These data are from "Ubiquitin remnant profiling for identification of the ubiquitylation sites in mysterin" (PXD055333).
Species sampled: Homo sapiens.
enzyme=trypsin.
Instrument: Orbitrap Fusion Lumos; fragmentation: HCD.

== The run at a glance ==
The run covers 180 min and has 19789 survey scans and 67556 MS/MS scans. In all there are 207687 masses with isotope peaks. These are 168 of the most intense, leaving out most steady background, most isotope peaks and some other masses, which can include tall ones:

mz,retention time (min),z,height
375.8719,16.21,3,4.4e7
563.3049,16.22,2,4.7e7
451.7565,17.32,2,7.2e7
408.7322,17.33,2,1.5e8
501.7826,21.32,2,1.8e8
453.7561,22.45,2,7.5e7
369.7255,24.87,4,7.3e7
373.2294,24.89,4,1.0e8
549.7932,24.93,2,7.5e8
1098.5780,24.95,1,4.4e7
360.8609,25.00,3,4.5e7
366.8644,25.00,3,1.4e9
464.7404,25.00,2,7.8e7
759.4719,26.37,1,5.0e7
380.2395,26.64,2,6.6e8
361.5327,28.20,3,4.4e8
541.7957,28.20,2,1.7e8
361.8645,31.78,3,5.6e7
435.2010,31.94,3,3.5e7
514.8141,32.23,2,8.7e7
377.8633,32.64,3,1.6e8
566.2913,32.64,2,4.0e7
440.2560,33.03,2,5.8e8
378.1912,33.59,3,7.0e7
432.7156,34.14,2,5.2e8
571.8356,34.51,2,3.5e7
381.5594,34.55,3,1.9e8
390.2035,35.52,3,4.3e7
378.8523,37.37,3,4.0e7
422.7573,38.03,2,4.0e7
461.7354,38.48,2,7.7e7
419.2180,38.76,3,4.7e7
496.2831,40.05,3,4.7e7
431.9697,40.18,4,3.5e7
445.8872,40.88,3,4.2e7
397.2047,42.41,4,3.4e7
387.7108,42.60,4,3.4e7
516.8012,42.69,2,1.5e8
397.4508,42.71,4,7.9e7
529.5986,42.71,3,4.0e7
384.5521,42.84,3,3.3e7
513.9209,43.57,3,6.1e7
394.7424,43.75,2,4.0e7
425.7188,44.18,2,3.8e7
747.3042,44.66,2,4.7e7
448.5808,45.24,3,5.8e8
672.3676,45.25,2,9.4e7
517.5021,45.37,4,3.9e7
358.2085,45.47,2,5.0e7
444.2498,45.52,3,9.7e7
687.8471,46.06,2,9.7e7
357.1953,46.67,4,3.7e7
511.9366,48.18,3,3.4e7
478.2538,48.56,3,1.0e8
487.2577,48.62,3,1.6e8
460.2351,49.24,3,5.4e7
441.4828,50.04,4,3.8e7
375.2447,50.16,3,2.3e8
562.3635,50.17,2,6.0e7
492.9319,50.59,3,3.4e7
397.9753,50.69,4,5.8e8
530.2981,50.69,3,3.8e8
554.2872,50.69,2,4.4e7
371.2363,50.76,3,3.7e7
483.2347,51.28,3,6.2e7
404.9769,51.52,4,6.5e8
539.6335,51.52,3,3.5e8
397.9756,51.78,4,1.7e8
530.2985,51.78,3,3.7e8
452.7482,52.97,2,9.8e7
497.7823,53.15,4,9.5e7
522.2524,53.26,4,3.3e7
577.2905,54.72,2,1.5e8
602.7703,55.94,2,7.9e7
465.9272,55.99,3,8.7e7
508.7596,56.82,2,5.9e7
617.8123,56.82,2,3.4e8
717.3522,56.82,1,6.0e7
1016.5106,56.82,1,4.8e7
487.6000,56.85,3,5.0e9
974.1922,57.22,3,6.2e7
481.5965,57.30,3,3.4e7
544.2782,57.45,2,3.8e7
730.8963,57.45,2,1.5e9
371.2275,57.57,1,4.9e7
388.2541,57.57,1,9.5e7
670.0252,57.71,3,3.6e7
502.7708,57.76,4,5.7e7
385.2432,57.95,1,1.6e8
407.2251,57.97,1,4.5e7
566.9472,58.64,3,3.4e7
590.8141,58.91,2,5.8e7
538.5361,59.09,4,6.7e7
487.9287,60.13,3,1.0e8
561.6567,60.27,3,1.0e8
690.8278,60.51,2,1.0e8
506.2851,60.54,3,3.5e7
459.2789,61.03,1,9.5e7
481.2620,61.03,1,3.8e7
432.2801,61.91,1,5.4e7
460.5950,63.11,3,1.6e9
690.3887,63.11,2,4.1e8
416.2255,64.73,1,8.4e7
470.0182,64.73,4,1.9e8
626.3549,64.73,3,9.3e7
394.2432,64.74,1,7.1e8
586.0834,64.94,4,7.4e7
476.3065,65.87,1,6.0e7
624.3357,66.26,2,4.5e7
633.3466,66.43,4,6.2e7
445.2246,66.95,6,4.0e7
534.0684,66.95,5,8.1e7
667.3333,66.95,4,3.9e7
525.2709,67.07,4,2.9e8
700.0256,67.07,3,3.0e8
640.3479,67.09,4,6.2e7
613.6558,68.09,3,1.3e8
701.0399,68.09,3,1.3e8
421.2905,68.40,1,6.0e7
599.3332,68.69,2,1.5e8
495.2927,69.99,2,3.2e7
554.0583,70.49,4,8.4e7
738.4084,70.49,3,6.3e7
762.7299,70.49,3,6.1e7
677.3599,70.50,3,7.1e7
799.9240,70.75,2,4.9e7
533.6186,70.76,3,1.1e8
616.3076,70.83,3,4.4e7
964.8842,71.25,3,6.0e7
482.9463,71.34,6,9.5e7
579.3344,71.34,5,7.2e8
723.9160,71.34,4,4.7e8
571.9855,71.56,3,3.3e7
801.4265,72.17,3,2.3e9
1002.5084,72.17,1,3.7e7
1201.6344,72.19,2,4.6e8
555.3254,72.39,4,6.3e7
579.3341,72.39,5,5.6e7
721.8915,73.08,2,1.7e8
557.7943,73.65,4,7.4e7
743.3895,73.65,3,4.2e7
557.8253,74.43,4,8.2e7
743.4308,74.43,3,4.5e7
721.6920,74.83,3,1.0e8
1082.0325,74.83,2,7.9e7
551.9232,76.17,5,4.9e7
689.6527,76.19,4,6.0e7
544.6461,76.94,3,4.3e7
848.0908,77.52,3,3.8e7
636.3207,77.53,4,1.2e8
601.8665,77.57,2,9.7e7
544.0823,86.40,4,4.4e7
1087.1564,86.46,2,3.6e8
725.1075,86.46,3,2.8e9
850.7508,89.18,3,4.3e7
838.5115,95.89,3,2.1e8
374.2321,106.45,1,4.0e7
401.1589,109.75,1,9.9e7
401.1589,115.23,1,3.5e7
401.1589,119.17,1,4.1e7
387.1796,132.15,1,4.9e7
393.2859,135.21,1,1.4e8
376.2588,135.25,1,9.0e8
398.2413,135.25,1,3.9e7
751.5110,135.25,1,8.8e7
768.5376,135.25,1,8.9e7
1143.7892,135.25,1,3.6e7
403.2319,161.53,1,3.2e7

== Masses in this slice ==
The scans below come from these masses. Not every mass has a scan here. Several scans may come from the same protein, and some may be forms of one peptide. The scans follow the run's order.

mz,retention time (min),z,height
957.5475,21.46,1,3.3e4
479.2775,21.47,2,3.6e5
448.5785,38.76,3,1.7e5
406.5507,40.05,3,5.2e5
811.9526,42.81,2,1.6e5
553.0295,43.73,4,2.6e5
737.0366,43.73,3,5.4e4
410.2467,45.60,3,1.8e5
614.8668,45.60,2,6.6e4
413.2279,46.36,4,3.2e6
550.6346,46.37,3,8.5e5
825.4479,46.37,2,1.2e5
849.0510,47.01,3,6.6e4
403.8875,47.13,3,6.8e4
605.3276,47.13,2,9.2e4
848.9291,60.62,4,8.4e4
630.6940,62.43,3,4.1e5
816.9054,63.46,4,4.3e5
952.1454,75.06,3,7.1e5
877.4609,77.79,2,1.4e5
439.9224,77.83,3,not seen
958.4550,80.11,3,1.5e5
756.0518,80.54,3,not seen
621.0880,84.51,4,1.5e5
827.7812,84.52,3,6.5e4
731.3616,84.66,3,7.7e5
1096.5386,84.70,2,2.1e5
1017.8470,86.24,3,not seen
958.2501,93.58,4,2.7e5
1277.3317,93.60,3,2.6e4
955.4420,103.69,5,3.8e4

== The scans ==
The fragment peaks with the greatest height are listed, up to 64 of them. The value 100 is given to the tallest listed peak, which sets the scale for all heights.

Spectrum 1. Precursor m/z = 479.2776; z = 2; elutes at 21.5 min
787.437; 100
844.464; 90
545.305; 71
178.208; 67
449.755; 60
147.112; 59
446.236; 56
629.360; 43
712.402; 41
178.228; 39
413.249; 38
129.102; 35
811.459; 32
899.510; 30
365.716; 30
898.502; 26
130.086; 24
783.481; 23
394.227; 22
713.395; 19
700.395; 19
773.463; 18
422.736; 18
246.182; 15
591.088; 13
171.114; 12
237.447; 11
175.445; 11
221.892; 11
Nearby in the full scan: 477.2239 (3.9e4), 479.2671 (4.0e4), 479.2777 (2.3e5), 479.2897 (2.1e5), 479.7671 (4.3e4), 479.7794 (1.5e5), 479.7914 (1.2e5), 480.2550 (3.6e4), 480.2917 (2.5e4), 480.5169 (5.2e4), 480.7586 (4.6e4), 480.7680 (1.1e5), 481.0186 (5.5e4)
Peptide: IGK(gg)VGNQK (99%)
Peak assignments:
787.437; 100 "y6"
844.464; 90 "y7"
545.305; 71 "y5"
178.208; 67 "?"
449.755; 60 "?"
147.112; 59 "y1"
446.236; 56 "y4"
629.360; 43 "?"
712.402; 41 "?"
178.228; 39 "?"
413.249; 38 "b3"
129.102; 35 "y1-H2O"
811.459; 32 "?"
899.510; 30 "?"
365.716; 30 "?"
898.502; 26 "?"
130.086; 24 "y1-NH3"
783.481; 23 "?"
394.227; 22 "y6²⁺"
713.395; 19 "?"
700.395; 19 "?"
773.463; 18 "?"
422.736; 18 "y7²⁺"
246.182; 15 "?"
591.088; 13 "?"
171.114; 12 "b2"
237.447; 11 "?"
175.445; 11 "?"
221.892; 11 "?"

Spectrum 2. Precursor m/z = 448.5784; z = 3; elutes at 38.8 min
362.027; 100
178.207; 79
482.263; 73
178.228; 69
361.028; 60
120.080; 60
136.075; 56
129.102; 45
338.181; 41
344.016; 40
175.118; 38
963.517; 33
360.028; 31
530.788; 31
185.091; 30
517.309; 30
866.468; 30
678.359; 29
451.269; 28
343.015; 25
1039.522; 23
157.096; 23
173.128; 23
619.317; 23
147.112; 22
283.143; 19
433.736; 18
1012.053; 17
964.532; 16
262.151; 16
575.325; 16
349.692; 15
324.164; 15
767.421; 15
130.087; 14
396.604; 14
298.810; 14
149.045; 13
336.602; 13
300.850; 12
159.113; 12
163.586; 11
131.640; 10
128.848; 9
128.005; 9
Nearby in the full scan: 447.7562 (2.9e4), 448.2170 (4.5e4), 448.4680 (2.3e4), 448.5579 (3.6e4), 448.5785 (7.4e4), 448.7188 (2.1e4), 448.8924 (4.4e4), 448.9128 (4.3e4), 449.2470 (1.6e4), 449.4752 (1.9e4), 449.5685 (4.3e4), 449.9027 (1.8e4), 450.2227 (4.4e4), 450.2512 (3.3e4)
Peptide: VPSPPPGHK(gg)WK (99%)
Peak assignments:
362.027; 100 "?"
178.207; 79 "?"
482.263; 73 "y7²⁺"
178.228; 69 "?"
361.028; 60 "?"
120.080; 60 "?"
136.075; 56 "?"
129.102; 45 "y1-H2O"
338.181; 41 "?"
344.016; 40 "?"
175.118; 38 "?"
963.517; 33 "y7"
360.028; 31 "?"
530.788; 31 "y8²⁺"
185.091; 30 "?"
517.309; 30 "?"
866.468; 30 "y6"
678.359; 29 "?"
451.269; 28 "?"
343.015; 25 "?"
1039.522; 23 "?"
157.096; 23 "?"
173.128; 23 "?"
619.317; 23 "?"
147.112; 22 "y1"
283.143; 19 "?"
433.736; 18 "y6²⁺"
1012.053; 17 "?"
964.532; 16 "?"
262.151; 16 "?"
575.325; 16 "b6"
349.692; 15 "?"
324.164; 15 "?"
767.421; 15 "?"
130.087; 14 "y1-NH3"
396.604; 14 "?"
298.810; 14 "?"
149.045; 13 "?"
336.602; 13 "?"
300.850; 12 "?"
159.113; 12 "?"
163.586; 11 "?"
131.640; 10 "?"
128.848; 9 "?"
128.005; 9 "?"

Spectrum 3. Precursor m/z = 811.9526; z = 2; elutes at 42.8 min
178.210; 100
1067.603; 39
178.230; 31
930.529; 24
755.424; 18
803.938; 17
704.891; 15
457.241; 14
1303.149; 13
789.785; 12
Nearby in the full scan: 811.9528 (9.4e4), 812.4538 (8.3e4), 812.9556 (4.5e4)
Peptide: ITNQVHGLK(gg)GLNSK (75%); ITNQVHGLKGLNSK(gg) (15%)
Localization is not certain.
Peak assignments under the best match:
178.210; 100 "?"
1067.603; 39 "y9"
178.230; 31 "?"
930.529; 24 "y8"
755.424; 18 "y13²⁺"
803.938; 17 "?"
704.891; 15 "y12²⁺"
457.241; 14 "b4"
1303.149; 13 "?"
789.785; 12 "?"

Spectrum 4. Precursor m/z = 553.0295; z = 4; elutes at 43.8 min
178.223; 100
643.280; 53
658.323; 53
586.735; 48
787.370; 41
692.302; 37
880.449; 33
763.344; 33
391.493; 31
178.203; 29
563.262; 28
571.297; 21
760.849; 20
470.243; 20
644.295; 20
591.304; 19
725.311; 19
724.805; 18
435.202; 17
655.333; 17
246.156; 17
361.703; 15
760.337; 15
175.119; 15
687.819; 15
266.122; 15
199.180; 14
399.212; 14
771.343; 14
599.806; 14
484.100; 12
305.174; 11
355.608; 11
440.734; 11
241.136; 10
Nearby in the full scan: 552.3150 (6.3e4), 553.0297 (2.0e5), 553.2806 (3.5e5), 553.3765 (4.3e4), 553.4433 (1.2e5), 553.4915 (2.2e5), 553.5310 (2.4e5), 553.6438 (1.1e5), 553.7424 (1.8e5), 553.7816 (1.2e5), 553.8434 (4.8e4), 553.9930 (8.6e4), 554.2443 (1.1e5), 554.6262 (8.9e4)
Peptide: TK(gg)LHQLSGSDQLESTAHSR (99%)
Peak assignments:
178.223; 100 "?"
643.280; 53 "?"
658.323; 53 "y6"
586.735; 48 "?"
787.370; 41 "y7"
692.302; 37 "?"
880.449; 33 "?"
763.344; 33 "?"
391.493; 31 "?"
178.203; 29 "?"
563.262; 28 "y10-H2O²⁺"
571.297; 21 "y5"
760.849; 20 "?"
470.243; 20 "y4"
644.295; 20 "y12²⁺"
591.304; 19 "b10²⁺"
725.311; 19 "?"
724.805; 18 "?"
435.202; 17 "?"
655.333; 17 "b11²⁺"
246.156; 17 "?"
361.703; 15 "b5²⁺"
760.337; 15 "?"
175.119; 15 "y1"
687.819; 15 "y13²⁺"
266.122; 15 "?"
199.180; 14 "?"
399.212; 14 "y3"
771.343; 14 "?"
599.806; 14 "?"
484.100; 12 "?"
305.174; 11 "?"
355.608; 11 "?"
440.734; 11 "?"
241.136; 10 "?"

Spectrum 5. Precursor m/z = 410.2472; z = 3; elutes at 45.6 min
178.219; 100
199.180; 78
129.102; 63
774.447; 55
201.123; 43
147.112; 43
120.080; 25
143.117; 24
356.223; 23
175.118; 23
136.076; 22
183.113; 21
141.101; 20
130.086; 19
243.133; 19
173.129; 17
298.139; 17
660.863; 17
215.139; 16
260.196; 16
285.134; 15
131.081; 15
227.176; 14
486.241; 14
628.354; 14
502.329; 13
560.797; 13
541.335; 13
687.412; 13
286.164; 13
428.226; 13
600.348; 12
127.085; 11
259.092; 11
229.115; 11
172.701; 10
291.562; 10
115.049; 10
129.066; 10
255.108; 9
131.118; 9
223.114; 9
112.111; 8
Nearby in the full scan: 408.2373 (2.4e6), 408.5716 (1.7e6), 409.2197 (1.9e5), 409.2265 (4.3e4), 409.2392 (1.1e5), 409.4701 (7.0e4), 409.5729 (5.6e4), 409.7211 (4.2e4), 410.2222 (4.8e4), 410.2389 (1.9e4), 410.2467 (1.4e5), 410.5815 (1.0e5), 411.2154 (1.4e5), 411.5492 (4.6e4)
Peptide: IIEVSGQK(gg)IK (99%)
Peak assignments:
178.219; 100 "?"
199.180; 78 "a2"
129.102; 63 "y1-H2O"
774.447; 55 "y6"
201.123; 43 "?"
147.112; 43 "y1"
120.080; 25 "?"
143.117; 24 "?"
356.223; 23 "b3"
175.118; 23 "?"
136.076; 22 "?"
183.113; 21 "?"
141.101; 20 "?"
130.086; 19 "y1-NH3"
243.133; 19 "?"
173.129; 17 "?"
298.139; 17 "?"
660.863; 17 "?"
215.139; 16 "?"
260.196; 16 "y2"
285.134; 15 "?"
131.081; 15 "?"
227.176; 14 "b2"
486.241; 14 "?"
628.354; 14 "?"
502.329; 13 "y3"
560.797; 13 "?"
541.335; 13 "?"
687.412; 13 "y5"
286.164; 13 "?"
428.226; 13 "internal-GQK(gg)"
600.348; 12 "?"
127.085; 11 "?"
259.092; 11 "?"
229.115; 11 "?"
172.701; 10 "?"
291.562; 10 "?"
115.049; 10 "?"
129.066; 10 "?"
255.108; 9 "?"
131.118; 9 "?"
223.114; 9 "?"
112.111; 8 "?"

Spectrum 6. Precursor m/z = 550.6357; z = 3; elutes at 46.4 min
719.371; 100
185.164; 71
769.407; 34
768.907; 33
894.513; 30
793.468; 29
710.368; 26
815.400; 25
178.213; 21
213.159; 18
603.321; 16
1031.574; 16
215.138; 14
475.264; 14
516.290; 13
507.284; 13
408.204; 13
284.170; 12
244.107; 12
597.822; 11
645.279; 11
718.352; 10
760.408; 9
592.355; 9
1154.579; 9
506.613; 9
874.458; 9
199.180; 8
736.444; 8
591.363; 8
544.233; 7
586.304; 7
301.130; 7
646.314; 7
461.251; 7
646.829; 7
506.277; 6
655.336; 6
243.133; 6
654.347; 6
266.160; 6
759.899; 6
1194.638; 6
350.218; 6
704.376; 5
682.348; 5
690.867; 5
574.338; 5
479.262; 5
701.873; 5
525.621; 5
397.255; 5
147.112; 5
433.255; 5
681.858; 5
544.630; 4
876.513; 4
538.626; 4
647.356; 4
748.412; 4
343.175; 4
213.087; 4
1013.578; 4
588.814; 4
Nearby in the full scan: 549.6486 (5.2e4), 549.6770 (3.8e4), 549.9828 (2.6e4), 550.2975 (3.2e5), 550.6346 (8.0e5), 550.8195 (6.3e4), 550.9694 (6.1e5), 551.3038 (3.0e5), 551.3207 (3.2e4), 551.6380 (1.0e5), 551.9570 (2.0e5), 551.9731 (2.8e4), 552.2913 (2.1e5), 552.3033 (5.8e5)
Peptide: IVGWYHTGPK(gg)LHK (99%)
Peak assignments:
719.371; 100 "y11²⁺"
185.164; 71 "a2"
769.407; 34 "y12²⁺ 13C"
768.907; 33 "y12²⁺"
894.513; 30 "y7"
793.468; 29 "y6"
710.368; 26 "y11-H2O²⁺"
815.400; 25 "?"
178.213; 21 "?"
213.159; 18 "b2"
603.321; 16 "?"
1031.574; 16 "y8"
215.138; 14 "?"
475.264; 14 "?"
516.290; 13 "y8²⁺"
507.284; 13 "y8-H2O²⁺"
408.204; 13 "?"
284.170; 12 "y2"
244.107; 12 "internal-GW"
597.822; 11 "y9²⁺"
645.279; 11 "?"
718.352; 10 "?"
760.408; 9 "?"
592.355; 9 "?"
1154.579; 9 "?"
506.613; 9 "?"
874.458; 9 "?"
199.180; 8 "?"
736.444; 8 "y5"
591.363; 8 "?"
544.233; 7 "internal-GWYH"
586.304; 7 "?"
301.130; 7 "internal-YH"
646.314; 7 "?"
461.251; 7 "?"
646.829; 7 "?"
506.277; 6 "?"
655.336; 6 "?"
243.133; 6 "?"
654.347; 6 "?"
266.160; 6 "y2-H2O"
759.899; 6 "y12-H2O²⁺"
1194.638; 6 "y9"
350.218; 6 "?"
704.376; 5 "?"
682.348; 5 "y10-NH3²⁺"
690.867; 5 "y10²⁺"
574.338; 5 "?"
479.262; 5 "?"
701.873; 5 "?"
525.621; 5 "?"
397.255; 5 "y3"
147.112; 5 "y1"
433.255; 5 "?"
681.858; 5 "y10-H2O²⁺"
544.630; 4 "precursor-H2O³⁺"
876.513; 4 "?"
538.626; 4 "?"
647.356; 4 "?"
748.412; 4 "?"
343.175; 4 "internal-VGW"
213.087; 4 "?"
1013.578; 4 "?"
588.814; 4 "y9-H2O²⁺"

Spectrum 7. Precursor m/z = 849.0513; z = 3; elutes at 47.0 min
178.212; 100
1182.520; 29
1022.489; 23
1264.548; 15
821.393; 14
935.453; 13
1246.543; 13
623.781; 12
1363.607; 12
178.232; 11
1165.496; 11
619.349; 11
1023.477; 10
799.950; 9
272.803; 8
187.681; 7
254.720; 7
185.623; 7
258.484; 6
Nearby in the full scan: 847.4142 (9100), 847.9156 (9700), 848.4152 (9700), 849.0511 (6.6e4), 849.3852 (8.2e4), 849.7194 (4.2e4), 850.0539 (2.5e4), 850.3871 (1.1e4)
Peptide: AYSPLHGGSGSYSVC(cam)SNSDTK(gg)TR (60%)
Peak assignments:
178.212; 100 "?"
1182.520; 29 "y9"
1022.489; 23 "y8"
1264.548; 15 "b13"
821.393; 14 "?"
935.453; 13 "y7"
1246.543; 13 "b13-H2O"
623.781; 12 "b13-H2O²⁺"
1363.607; 12 "b14"
178.232; 11 "?"
1165.496; 11 "y9-NH3"
619.349; 11 "y4"
1023.477; 10 "?"
799.950; 9 "?"
272.803; 8 "?"
187.681; 7 "?"
254.720; 7 "?"
185.623; 7 "?"
258.484; 6 "?"

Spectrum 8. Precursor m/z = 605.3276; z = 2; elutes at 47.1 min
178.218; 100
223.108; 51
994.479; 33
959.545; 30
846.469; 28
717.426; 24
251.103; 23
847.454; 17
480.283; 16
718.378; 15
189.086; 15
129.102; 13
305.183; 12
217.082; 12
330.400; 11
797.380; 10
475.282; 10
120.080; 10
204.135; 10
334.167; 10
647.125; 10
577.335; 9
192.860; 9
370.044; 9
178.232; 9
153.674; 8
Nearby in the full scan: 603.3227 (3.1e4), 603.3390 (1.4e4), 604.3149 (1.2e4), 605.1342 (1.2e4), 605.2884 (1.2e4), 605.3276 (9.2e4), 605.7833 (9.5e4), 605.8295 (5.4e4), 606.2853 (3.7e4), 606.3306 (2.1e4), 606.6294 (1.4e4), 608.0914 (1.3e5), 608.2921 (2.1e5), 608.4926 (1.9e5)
Peptide: SYLEK(gg)VATGK (99%)
Peak assignments:
178.218; 100 "?"
223.108; 51 "a2"
994.479; 33 "?"
959.545; 30 "y8"
846.469; 28 "y7"
717.426; 24 "y6"
251.103; 23 "b2"
847.454; 17 "?"
480.283; 16 "y8²⁺"
718.378; 15 "?"
189.086; 15 "?"
129.102; 13 "y1-H2O"
305.183; 12 "y3"
217.082; 12 "?"
330.400; 11 "?"
797.380; 10 "?"
475.282; 10 "y5"
120.080; 10 "?"
204.135; 10 "y2"
334.167; 10 "?"
647.125; 10 "?"
577.335; 9 "?"
192.860; 9 "?"
370.044; 9 "?"
178.232; 9 "?"
153.674; 8 "?"

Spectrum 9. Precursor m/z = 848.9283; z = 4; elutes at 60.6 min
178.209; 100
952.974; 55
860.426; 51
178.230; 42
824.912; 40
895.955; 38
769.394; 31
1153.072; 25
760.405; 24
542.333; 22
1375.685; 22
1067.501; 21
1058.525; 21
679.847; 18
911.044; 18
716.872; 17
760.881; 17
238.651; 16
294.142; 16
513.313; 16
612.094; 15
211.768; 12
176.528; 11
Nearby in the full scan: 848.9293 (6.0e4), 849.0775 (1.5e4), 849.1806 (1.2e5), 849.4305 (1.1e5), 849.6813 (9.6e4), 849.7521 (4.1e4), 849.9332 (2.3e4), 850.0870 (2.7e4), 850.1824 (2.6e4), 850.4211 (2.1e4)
Peptide: KIYQNIQDGSLDLNAAESGVQHK(gg)PSAPQGGR (60%)
Peak assignments:
178.209; 100 "?"
952.974; 55 "y18²⁺"
860.426; 51 "y16²⁺"
178.230; 42 "?"
824.912; 40 "y15²⁺"
895.955; 38 "y17²⁺"
769.394; 31 "y8"
1153.072; 25 "?"
760.405; 24 "?"
542.333; 22 "?"
1375.685; 22 "b12"
1067.501; 21 "?"
1058.525; 21 "y20-NH3²⁺"
679.847; 18 "y12-NH3²⁺"
911.044; 18 "?"
716.872; 17 "y13²⁺"
760.881; 17 "?"
238.651; 16 "?"
294.142; 16 "?"
513.313; 16 "?"
612.094; 15 "?"
211.768; 12 "?"
176.528; 11 "?"

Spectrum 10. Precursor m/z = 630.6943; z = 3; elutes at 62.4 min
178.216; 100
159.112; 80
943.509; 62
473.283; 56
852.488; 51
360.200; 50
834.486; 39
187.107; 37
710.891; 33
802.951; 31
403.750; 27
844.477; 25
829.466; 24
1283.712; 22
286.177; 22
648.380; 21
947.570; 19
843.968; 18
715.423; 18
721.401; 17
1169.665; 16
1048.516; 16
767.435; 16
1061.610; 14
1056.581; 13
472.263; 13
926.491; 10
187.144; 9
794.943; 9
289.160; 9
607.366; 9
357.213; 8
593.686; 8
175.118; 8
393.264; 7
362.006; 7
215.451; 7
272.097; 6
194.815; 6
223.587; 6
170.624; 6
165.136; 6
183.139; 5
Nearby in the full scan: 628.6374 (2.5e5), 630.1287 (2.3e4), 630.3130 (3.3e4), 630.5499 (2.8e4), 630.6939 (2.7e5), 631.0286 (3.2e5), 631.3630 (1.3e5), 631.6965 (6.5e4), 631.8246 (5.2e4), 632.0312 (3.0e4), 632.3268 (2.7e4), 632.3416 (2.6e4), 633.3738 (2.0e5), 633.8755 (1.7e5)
Peptide: SVVALHNLINNK(gg)IANR (99%)
Peak assignments:
178.216; 100 "?"
159.112; 80 "a2"
943.509; 62 "y7"
473.283; 56 "y4"
852.488; 51 "y14²⁺"
360.200; 50 "y3"
834.486; 39 "b8"
187.107; 37 "b2"
710.891; 33 "y11²⁺"
802.951; 31 "y13²⁺"
403.750; 27 "?"
844.477; 25 "y14-NH3²⁺ 13C"
829.466; 24 "y6"
1283.712; 22 "y10"
286.177; 22 "b3"
648.380; 21 "?"
947.570; 19 "b9"
843.968; 18 "y14-NH3²⁺"
715.423; 18 "y5"
721.401; 17 "b7"
1169.665; 16 "y9"
1048.516; 16 "?"
767.435; 16 "y12²⁺"
1061.610; 14 "b10"
1056.581; 13 "y8"
472.263; 13 "y7²⁺"
926.491; 10 "y7-NH3"
187.144; 9 "?"
794.943; 9 "?"
289.160; 9 "y2"
607.366; 9 "b6"
357.213; 8 "b4"
593.686; 8 "?"
175.118; 8 "y1"
393.264; 7 "?"
362.006; 7 "?"
215.451; 7 "?"
272.097; 6 "?"
194.815; 6 "?"
223.587; 6 "?"
170.624; 6 "?"
165.136; 6 "?"
183.139; 5 "?"

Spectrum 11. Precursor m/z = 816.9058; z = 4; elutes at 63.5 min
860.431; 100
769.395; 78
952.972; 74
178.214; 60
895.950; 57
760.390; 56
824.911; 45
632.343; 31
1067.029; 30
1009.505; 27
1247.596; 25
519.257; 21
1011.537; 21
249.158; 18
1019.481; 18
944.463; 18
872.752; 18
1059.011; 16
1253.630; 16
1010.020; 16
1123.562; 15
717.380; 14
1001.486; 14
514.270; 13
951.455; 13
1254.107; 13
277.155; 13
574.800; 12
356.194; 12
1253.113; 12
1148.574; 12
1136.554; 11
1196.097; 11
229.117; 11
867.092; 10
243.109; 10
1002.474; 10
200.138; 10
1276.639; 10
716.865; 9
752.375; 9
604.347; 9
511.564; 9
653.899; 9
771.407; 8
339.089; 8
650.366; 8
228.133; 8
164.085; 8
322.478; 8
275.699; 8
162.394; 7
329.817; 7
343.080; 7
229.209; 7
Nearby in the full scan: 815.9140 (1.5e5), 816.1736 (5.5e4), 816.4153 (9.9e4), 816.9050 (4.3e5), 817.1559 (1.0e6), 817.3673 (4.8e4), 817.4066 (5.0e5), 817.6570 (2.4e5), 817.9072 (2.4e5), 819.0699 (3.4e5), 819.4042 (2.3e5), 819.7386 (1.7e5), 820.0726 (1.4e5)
Peptide: IYQNIQDGSLDLNAAESGVQHK(gg)PSAPQGGR (99%)
Peak assignments:
860.431; 100 "y16²⁺"
769.395; 78 "y8"
952.972; 74 "y18²⁺"
178.214; 60 "?"
895.950; 57 "y17²⁺"
760.390; 56 "b6"
824.911; 45 "y15²⁺"
632.343; 31 "b5"
1067.029; 30 "y20²⁺"
1009.505; 27 "y19²⁺"
1247.596; 25 "b11"
519.257; 21 "b4"
1011.537; 21 "y9"
249.158; 18 "a2"
1019.481; 18 "b9"
944.463; 18 "y18-NH3²⁺"
872.752; 18 "?"
1059.011; 16 "?"
1253.630; 16 "?"
1010.020; 16 "?"
1123.562; 15 "y21²⁺"
717.380; 14 "?"
1001.486; 14 "b9-H2O"
514.270; 13 "y5"
951.455; 13 "?"
1254.107; 13 "?"
277.155; 13 "b2"
574.800; 12 "y10²⁺"
356.194; 12 "internal-QNI"
1253.113; 12 "y24²⁺"
1148.574; 12 "y10"
1136.554; 11 "?"
1196.097; 11 "?"
229.117; 11 "internal-LD"
867.092; 10 "?"
243.109; 10 "internal-QN"
1002.474; 10 "?"
200.138; 10 "internal-NI-CO"
1276.639; 10 "y11"
716.865; 9 "y13²⁺"
752.375; 9 "y8-NH3"
604.347; 9 "a5"
511.564; 9 "?"
653.899; 9 "?"
771.407; 8 "?"
339.089; 8 "?"
650.366; 8 "?"
228.133; 8 "internal-NI"
164.085; 8 "?"
322.478; 8 "?"
275.699; 8 "?"
162.394; 7 "?"
329.817; 7 "?"
343.080; 7 "?"
229.209; 7 "?"

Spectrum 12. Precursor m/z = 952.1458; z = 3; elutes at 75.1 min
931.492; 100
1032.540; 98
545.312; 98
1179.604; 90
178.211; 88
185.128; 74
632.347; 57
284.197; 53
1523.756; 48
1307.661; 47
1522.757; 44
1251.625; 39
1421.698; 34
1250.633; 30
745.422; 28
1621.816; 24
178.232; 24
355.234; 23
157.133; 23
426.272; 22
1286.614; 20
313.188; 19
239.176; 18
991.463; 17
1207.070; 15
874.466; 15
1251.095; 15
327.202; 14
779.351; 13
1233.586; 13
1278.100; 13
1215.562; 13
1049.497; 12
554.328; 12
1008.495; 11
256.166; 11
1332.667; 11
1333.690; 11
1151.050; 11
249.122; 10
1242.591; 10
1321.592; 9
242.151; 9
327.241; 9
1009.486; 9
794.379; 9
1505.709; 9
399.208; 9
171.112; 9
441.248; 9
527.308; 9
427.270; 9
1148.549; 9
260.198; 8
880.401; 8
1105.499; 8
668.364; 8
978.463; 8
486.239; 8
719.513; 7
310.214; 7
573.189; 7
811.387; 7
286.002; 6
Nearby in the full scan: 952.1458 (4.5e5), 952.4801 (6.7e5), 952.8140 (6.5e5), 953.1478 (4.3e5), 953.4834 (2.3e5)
Peptide: IAVAAQNC(cam)YK(gg)VTNGAFTGEISPGMIK (99%)
Peak assignments:
931.492; 100 "y9"
1032.540; 98 "y10"
545.312; 98 "y5"
1179.604; 90 "y11"
178.211; 88 "?"
185.128; 74 "b2"
632.347; 57 "y6"
284.197; 53 "b3"
1523.756; 48 "y15 13C"
1307.661; 47 "y13"
1522.757; 44 "y15"
1251.625; 39 "?"
1421.698; 34 "y14"
1250.633; 30 "y12"
745.422; 28 "y7"
1621.816; 24 "y16"
178.232; 24 "?"
355.234; 23 "b4"
157.133; 23 "a2"
426.272; 22 "b5"
1286.614; 20 "?"
313.188; 19 "internal-AVAA"
239.176; 18 "?"
991.463; 17 "b9"
1207.070; 15 "?"
874.466; 15 "y8"
1251.095; 15 "?"
327.202; 14 "?"
779.351; 13 "?"
1233.586; 13 "b10"
1278.100; 13 "?"
1215.562; 13 "?"
1049.497; 12 "?"
554.328; 12 "b6"
1008.495; 11 "?"
256.166; 11 "?"
1332.667; 11 "b11"
1333.690; 11 "?"
1151.050; 11 "y20²⁺"
249.122; 10 "internal-FT"
1242.591; 10 "?"
1321.592; 9 "?"
242.151; 9 "internal-AVA"
327.241; 9 "a4"
1009.486; 9 "?"
794.379; 9 "b14-NH3²⁺"
1505.709; 9 "y15-NH3"
399.208; 9 "internal-PGMI"
171.112; 9 "internal-AV"
441.248; 9 "?"
527.308; 9 "?"
427.270; 9 "?"
1148.549; 9 "?"
260.198; 8 "y2"
880.401; 8 "?"
1105.499; 8 "?"
668.364; 8 "b7"
978.463; 8 "?"
486.239; 8 "?"
719.513; 7 "?"
310.214; 7 "?"
573.189; 7 "?"
811.387; 7 "b8-NH3"
286.002; 6 "?"

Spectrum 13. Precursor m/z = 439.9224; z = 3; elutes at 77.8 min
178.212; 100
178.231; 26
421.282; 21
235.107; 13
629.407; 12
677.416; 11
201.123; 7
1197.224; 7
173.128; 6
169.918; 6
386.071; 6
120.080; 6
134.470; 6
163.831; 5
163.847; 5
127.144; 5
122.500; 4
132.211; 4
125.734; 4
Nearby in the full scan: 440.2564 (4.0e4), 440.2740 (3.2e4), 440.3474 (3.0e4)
Peptide: DFVDLVLVK(gg)R (60%)
Peak assignments:
178.212; 100 "?"
178.231; 26 "?"
421.282; 21 "y6²⁺"
235.107; 13 "a2"
629.407; 12 "y4"
677.416; 11 "?"
201.123; 7 "?"
1197.224; 7 "?"
173.128; 6 "?"
169.918; 6 "?"
386.071; 6 "?"
120.080; 6 "Imm-F"
134.470; 6 "?"
163.831; 5 "?"
163.847; 5 "?"
127.144; 5 "?"
122.500; 4 "?"
132.211; 4 "?"
125.734; 4 "?"

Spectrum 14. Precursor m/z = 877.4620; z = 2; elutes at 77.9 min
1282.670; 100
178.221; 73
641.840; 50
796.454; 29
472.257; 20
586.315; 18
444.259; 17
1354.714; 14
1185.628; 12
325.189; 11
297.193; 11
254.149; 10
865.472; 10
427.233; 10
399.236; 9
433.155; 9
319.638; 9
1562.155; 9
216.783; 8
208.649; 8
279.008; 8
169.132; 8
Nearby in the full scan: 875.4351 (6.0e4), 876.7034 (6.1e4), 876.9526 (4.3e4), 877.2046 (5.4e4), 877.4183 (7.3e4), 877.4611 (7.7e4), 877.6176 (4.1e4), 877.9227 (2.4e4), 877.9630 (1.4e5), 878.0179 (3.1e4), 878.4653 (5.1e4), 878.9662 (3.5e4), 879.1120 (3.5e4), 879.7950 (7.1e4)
Peptide: GPVFAPPYEPLPENVK (90%)
Peak assignments:
1282.670; 100 "y11"
178.221; 73 "?"
641.840; 50 "y11²⁺"
796.454; 29 "y7"
472.257; 20 "b5"
586.315; 18 "y5"
444.259; 17 "a5"
1354.714; 14 "?"
1185.628; 12 "y10"
325.189; 11 "?"
297.193; 11 "?"
254.149; 10 "b3"
865.472; 10 "?"
427.233; 10 "?"
399.236; 9 "?"
433.155; 9 "?"
319.638; 9 "?"
1562.155; 9 "?"
216.783; 8 "?"
208.649; 8 "?"
279.008; 8 "?"
169.132; 8 "?"

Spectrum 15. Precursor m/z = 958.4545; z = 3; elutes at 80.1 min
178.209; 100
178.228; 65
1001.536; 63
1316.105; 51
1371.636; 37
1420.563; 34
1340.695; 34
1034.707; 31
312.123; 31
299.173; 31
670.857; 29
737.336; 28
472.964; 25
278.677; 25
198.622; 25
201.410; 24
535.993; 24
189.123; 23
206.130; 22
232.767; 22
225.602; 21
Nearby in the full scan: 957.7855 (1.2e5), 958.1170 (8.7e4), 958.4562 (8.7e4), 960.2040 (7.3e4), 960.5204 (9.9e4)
Peptide: MGDEGGESELLGEDLPLEPSVTK(gg)AER via the M+1 peak (60%)
Peak assignments:
178.209; 100 "?"
178.228; 65 "?"
1001.536; 63 "y8"
1316.105; 51 "?"
1371.636; 37 "?"
1420.563; 34 "?"
1340.695; 34 "y11"
1034.707; 31 "?"
312.123; 31 "?"
299.173; 31 "?"
670.857; 29 "y11²⁺"
737.336; 28 "?"
472.964; 25 "?"
278.677; 25 "?"
198.622; 25 "?"
201.410; 24 "?"
535.993; 24 "?"
189.123; 23 "?"
206.130; 22 "?"
232.767; 22 "?"
225.602; 21 "?"

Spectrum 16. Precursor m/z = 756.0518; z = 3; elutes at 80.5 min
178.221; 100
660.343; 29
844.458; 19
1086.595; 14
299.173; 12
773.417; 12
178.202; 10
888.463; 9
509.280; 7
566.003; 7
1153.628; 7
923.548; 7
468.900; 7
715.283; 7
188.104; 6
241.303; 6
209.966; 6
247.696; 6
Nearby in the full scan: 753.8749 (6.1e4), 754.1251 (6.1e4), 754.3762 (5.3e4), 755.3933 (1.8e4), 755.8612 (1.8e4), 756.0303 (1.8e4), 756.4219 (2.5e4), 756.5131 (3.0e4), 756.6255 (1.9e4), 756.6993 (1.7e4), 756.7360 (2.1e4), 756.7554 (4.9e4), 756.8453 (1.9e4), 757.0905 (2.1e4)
Peptide: no reliable match

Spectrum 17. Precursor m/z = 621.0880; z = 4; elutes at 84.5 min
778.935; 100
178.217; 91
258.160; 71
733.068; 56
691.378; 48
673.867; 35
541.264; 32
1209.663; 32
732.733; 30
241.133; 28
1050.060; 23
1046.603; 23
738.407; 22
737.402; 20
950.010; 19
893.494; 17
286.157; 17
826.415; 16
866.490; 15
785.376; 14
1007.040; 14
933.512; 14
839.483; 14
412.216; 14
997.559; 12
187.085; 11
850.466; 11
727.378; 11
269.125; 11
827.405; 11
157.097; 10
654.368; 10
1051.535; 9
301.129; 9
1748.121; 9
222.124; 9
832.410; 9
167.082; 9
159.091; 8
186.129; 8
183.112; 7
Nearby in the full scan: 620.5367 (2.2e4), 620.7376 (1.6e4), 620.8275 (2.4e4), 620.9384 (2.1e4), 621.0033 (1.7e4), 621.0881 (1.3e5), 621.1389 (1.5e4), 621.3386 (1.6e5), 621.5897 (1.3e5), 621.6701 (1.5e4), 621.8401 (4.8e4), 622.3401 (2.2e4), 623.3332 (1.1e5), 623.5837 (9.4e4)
Peptide: WVPSLNEVPLHYLK(gg)PNSFVK (99%)
Peak assignments:
778.935; 100 "y12²⁺"
178.217; 91 "?"
258.160; 71 "a2"
733.068; 56 "y18³⁺ 13C"
691.378; 48 "y6"
673.867; 35 "y10²⁺"
541.264; 32 "internal-PSLNE"
1209.663; 32 "y9"
732.733; 30 "y18³⁺"
241.133; 28 "?"
1050.060; 23 "y17²⁺"
1046.603; 23 "y8"
738.407; 22 "?"
737.402; 20 "?"
950.010; 19 "y15²⁺"
893.494; 17 "?"
286.157; 17 "b2"
826.415; 16 "b7"
866.490; 15 "internal-PLHYLK(gg)"
785.376; 14 "?"
1007.040; 14 "?"
933.512; 14 "y7"
839.483; 14 "?"
412.216; 14 "internal-PSLN"
997.559; 12 "y16-H2O²⁺"
187.085; 11 "?"
850.466; 11 "?"
727.378; 11 "?"
269.125; 11 "?"
827.405; 11 "?"
157.097; 10 "?"
654.368; 10 "?"
1051.535; 9 "?"
301.129; 9 "internal-HY"
1748.121; 9 "?"
222.124; 9 "?"
832.410; 9 "?"
167.082; 9 "?"
159.091; 8 "Imm-W"
186.129; 8 "?"
183.112; 7 "?"

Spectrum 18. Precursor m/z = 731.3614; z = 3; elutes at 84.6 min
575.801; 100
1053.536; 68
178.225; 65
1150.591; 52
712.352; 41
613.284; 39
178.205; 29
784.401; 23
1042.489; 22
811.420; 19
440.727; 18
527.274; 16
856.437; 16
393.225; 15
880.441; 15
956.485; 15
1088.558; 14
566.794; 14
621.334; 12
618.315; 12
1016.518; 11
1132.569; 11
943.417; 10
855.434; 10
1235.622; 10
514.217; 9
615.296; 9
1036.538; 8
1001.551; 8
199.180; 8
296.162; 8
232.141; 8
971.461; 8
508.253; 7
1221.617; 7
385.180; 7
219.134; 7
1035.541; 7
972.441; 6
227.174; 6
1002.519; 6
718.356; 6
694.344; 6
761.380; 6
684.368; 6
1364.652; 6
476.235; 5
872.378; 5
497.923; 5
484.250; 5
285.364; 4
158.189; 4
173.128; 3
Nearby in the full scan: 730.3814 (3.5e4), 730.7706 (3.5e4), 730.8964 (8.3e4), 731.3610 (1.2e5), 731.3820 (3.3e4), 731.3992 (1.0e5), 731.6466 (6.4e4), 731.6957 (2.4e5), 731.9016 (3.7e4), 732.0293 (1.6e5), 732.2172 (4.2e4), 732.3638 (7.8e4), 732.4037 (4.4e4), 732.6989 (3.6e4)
Peptide: VPADTEVVC(cam)APPTAYIDFAR (99%)
Peak assignments:
575.801; 100 "y10²⁺"
1053.536; 68 "y9"
178.225; 65 "?"
1150.591; 52 "y10"
712.352; 41 "b7"
613.284; 39 "b6"
178.205; 29 "?"
784.401; 23 "y6"
1042.489; 22 "b10"
811.420; 19 "b8"
440.727; 18 "?"
527.274; 16 "y9²⁺"
856.437; 16 "?"
393.225; 15 "y3"
880.441; 15 "?"
956.485; 15 "y8"
1088.558; 14 "?"
566.794; 14 "y10-H2O²⁺"
621.334; 12 "y5"
618.315; 12 "?"
1016.518; 11 "?"
1132.569; 11 "?"
943.417; 10 "?"
855.434; 10 "y7"
1235.622; 10 "?"
514.217; 9 "internal-PADTE"
615.296; 9 "?"
1036.538; 8 "?"
1001.551; 8 "?"
199.180; 8 "?"
296.162; 8 "internal-PPT"
232.141; 8 "?"
971.461; 8 "b9"
508.253; 7 "y4"
1221.617; 7 "y11"
385.180; 7 "?"
219.134; 7 "?"
1035.541; 7 "?"
972.441; 6 "?"
227.174; 6 "?"
1002.519; 6 "?"
718.356; 6 "?"
694.344; 6 "b7-H2O"
761.380; 6 "?"
684.368; 6 "?"
1364.652; 6 "?"
476.235; 5 "?"
872.378; 5 "?"
497.923; 5 "?"
484.250; 5 "?"
285.364; 4 "?"
158.189; 4 "?"
173.128; 3 "?"

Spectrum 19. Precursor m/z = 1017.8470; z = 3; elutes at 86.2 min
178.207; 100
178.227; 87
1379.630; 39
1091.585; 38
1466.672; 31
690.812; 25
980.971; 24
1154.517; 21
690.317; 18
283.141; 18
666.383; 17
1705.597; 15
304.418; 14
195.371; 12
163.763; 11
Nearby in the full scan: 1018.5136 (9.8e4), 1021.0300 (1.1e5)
Peptide: DAVK(gg)FFVAVPGQVISPQSSSSGTDLTGDK (60%)
Peak assignments:
178.207; 100 "?"
178.227; 87 "?"
1379.630; 39 "y14"
1091.585; 38 "b9"
1466.672; 31 "y15"
690.812; 25 "?"
980.971; 24 "y20²⁺"
1154.517; 21 "y12"
690.317; 18 "y14²⁺"
283.141; 18 "internal-PGQ"
666.383; 17 "?"
1705.597; 15 "?"
304.418; 14 "?"
195.371; 12 "?"
163.763; 11 "?"

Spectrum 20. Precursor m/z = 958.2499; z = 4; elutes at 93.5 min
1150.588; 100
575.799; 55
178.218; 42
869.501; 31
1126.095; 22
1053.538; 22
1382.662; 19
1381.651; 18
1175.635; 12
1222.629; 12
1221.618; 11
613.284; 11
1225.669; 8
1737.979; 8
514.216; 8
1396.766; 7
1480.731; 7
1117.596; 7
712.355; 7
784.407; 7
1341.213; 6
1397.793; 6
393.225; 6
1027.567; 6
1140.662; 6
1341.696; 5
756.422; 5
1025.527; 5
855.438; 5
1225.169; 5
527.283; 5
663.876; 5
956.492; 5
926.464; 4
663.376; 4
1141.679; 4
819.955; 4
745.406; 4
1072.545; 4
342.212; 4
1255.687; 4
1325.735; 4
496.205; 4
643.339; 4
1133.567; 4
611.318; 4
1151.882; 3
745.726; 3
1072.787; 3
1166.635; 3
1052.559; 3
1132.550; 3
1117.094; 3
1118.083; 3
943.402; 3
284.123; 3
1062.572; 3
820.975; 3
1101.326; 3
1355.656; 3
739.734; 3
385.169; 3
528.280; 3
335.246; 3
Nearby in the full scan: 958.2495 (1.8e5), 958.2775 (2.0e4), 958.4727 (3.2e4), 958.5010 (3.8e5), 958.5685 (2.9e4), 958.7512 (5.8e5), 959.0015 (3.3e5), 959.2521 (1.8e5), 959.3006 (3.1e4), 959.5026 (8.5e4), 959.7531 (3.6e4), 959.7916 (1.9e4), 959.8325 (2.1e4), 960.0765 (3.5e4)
Compared with scan 18, this peptide measures about 1637.91 Da heavier. The peaks in common include that scan's y3, y6, y7, y8, y9, y10, y10²⁺ and y11.
Peptide: KQSLGELIGTLNAAK(gg)VPADTEVVC(cam)APPTAYIDFAR (99%)
Peak assignments:
1150.588; 100 "y10"
575.799; 55 "y10²⁺"
178.218; 42 "?"
869.501; 31 "b8"
1126.095; 22 "b21²⁺"
1053.538; 22 "y9"
1382.662; 19 "y12 13C"
1381.651; 18 "y12"
1175.635; 12 "b22²⁺"
1222.629; 12 "y11 13C"
1221.618; 11 "y11"
613.284; 11 "internal-PADTEV"
1225.669; 8 "b23²⁺ 13C"
1737.979; 8 "b16"
514.216; 8 "internal-PADTE"
1396.766; 7 "b14"
1480.731; 7 "y13"
1117.596; 7 "b21-NH3²⁺"
712.355; 7 "?"
784.407; 7 "y6"
1341.213; 6 "?"
1397.793; 6 "?"
393.225; 6 "y3"
1027.567; 6 "b10"
1140.662; 6 "b11"
1341.696; 5 "?"
756.422; 5 "b7"
1025.527; 5 "y28³⁺"
855.438; 5 "y7"
1225.169; 5 "b23²⁺"
527.283; 5 "?"
663.876; 5 "b13²⁺ 13C"
956.492; 5 "y8"
926.464; 4 "?"
663.376; 4 "b13²⁺"
1141.679; 4 "?"
819.955; 4 "b15²⁺"
745.406; 4 "?"
1072.545; 4 "?"
342.212; 4 "internal-K(gg)V"
1255.687; 4 "?"
1325.735; 4 "b13"
496.205; 4 "?"
643.339; 4 "b6"
1133.567; 4 "y10-NH3"
611.318; 4 "y11²⁺"
1151.882; 3 "?"
745.726; 3 "?"
1072.787; 3 "?"
1166.635; 3 "b22-H2O²⁺"
1052.559; 3 "b20-H2O²⁺"
1132.550; 3 "?"
1117.094; 3 "b21-H2O²⁺"
1118.083; 3 "?"
943.402; 3 "?"
284.123; 3 "internal-PAD"
1062.572; 3 "?"
820.975; 3 "?"
1101.326; 3 "?"
1355.656; 3 "?"
739.734; 3 "?"
385.169; 3 "internal-PADT"
528.280; 3 "?"
335.246; 3 "?"

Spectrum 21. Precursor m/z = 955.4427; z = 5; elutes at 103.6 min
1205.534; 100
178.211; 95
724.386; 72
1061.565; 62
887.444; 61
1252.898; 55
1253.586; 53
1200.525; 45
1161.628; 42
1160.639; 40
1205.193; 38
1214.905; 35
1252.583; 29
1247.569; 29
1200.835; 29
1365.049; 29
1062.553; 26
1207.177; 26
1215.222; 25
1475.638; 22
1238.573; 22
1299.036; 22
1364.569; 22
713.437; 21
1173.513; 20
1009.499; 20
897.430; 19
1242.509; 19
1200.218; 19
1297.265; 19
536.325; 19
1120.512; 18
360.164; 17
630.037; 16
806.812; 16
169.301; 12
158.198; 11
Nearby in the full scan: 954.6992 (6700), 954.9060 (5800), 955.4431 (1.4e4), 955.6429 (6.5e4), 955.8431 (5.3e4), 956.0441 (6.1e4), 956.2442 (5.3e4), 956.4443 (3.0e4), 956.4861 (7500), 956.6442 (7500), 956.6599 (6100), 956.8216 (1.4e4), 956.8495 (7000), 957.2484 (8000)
Peptide: KVLDVSNSFAVPFDEDDKDDSVWFLDHDYLENMYGMFK(gg)K (45%); KVLDVSNSFAVPFDEDDKDDSVWFLDHDYLENMYGMFKK(gg) (15%)
Localization is not certain.
Peak assignments under the best match:
1205.534; 100 "y28³⁺ 13C"
178.211; 95 "?"
724.386; 72 "y5"
1061.565; 62 "b10"
887.444; 61 "y6"
1252.898; 55 "?"
1253.586; 53 "?"
1200.525; 45 "?"
1161.628; 42 "?"
1160.639; 40 "b11"
1205.193; 38 "y28³⁺"
1214.905; 35 "?"
1252.583; 29 "b32³⁺"
1247.569; 29 "?"
1200.835; 29 "?"
1365.049; 29 "?"
1062.553; 26 "?"
1207.177; 26 "?"
1215.222; 25 "?"
1475.638; 22 "?"
1238.573; 22 "?"
1299.036; 22 "?"
1364.569; 22 "?"
713.437; 21 "?"
1173.513; 20 "?"
1009.499; 20 "?"
897.430; 19 "?"
1242.509; 19 "?"
1200.218; 19 "?"
1297.265; 19 "?"
536.325; 19 "y3"
1120.512; 18 "?"
360.164; 17 "?"
630.037; 16 "?"
806.812; 16 "?"
169.301; 12 "?"
158.198; 11 "?"

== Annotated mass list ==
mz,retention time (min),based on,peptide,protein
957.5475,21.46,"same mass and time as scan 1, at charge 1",IGK(gg)VGNQK,PSMD7
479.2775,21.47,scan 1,IGK(gg)VGNQK,PSMD7
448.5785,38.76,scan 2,VPSPPPGHK(gg)WK,TOP1
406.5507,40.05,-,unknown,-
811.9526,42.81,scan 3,ITNQVHGLK(gg)GLNSK (site uncertain),PSMD7
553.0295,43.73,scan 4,TK(gg)LHQLSGSDQLESTAHSR,SPAG9
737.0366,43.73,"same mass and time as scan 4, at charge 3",TK(gg)LHQLSGSDQLESTAHSR,SPAG9
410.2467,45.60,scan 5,IIEVSGQK(gg)IK,RAB14
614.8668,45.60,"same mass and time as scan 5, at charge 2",IIEVSGQK(gg)IK,RAB14
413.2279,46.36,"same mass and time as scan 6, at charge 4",IVGWYHTGPK(gg)LHK,PSMD7
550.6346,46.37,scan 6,IVGWYHTGPK(gg)LHK,PSMD7
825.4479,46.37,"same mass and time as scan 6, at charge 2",IVGWYHTGPK(gg)LHK,PSMD7
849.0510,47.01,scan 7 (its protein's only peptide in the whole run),AYSPLHGGSGSYSVC(cam)SNSDTK(gg)TR (uncertain),"SARAF, if the peptide is right (rests on one peptide)"
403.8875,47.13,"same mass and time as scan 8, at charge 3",SYLEK(gg)VATGK,PSMD7
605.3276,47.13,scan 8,SYLEK(gg)VATGK,PSMD7
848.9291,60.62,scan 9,KIYQNIQDGSLDLNAAESGVQHK(gg)PSAPQGGR (uncertain),"RAB14, if the peptide is right"
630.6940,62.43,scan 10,SVVALHNLINNK(gg)IANR,PSMD7
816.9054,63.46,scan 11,IYQNIQDGSLDLNAAESGVQHK(gg)PSAPQGGR,RAB14
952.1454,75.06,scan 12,IAVAAQNC(cam)YK(gg)VTNGAFTGEISPGMIK,TPI1
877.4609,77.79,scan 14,GPVFAPPYEPLPENVK,TOP1
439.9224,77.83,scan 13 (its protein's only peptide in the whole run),DFVDLVLVK(gg)R (uncertain),"STARD5, if the peptide is right (rests on one peptide)"
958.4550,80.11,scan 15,MGDEGGESELLGEDLPLEPSVTK(gg)AER via the M+1 peak (uncertain),"SPAG9, if the peptide is right"
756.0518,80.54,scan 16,unknown,-
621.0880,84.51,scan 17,WVPSLNEVPLHYLK(gg)PNSFVK,MCMBP
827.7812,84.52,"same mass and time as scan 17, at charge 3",WVPSLNEVPLHYLK(gg)PNSFVK,MCMBP
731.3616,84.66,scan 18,VPADTEVVC(cam)APPTAYIDFAR,TPI1
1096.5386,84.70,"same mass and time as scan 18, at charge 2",VPADTEVVC(cam)APPTAYIDFAR,TPI1
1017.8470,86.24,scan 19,DAVK(gg)FFVAVPGQVISPQSSSSGTDLTGDK (uncertain),"SPAG9, if the peptide is right"
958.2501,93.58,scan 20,KQSLGELIGTLNAAK(gg)VPADTEVVC(cam)APPTAYIDFAR,TPI1
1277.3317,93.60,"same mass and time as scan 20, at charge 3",KQSLGELIGTLNAAK(gg)VPADTEVVC(cam)APPTAYIDFAR,TPI1
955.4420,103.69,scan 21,KVLDVSNSFAVPFDEDDKDDSVWFLDHDYLENMYGMFK(gg)K (only a guess),"PSMD7, if the peptide is right"

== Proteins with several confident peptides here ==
- Scans 1, 3, 6, 8 and 10: 5 peptides of 26S proteasome non-ATPase regulatory subunit 7 (PSMD7, P51665). These scans cover residues 26-33, 91-103, 191-204, 210-219 and 268-283 of its 324 residues. Scan 21 may belong here too.
- Scans 2 and 14: 2 peptides of DNA topoisomerase 1 (TOP1, P11387). These scans cover residues 224-239 and 392-402 of its 765 residues.
- Scans 5 and 11: 2 peptides of Ras-related protein Rab-14 (RAB14, P61106). These scans cover residues 52-61 and 172-201 of its 215 residues. Scan 9 may belong here too.
- Scans 12, 18 and 20: 3 peptides of Triosephosphate isomerase (TPI1, P60174). These scans cover residues 19-53 and 60-85 of its 249 residues.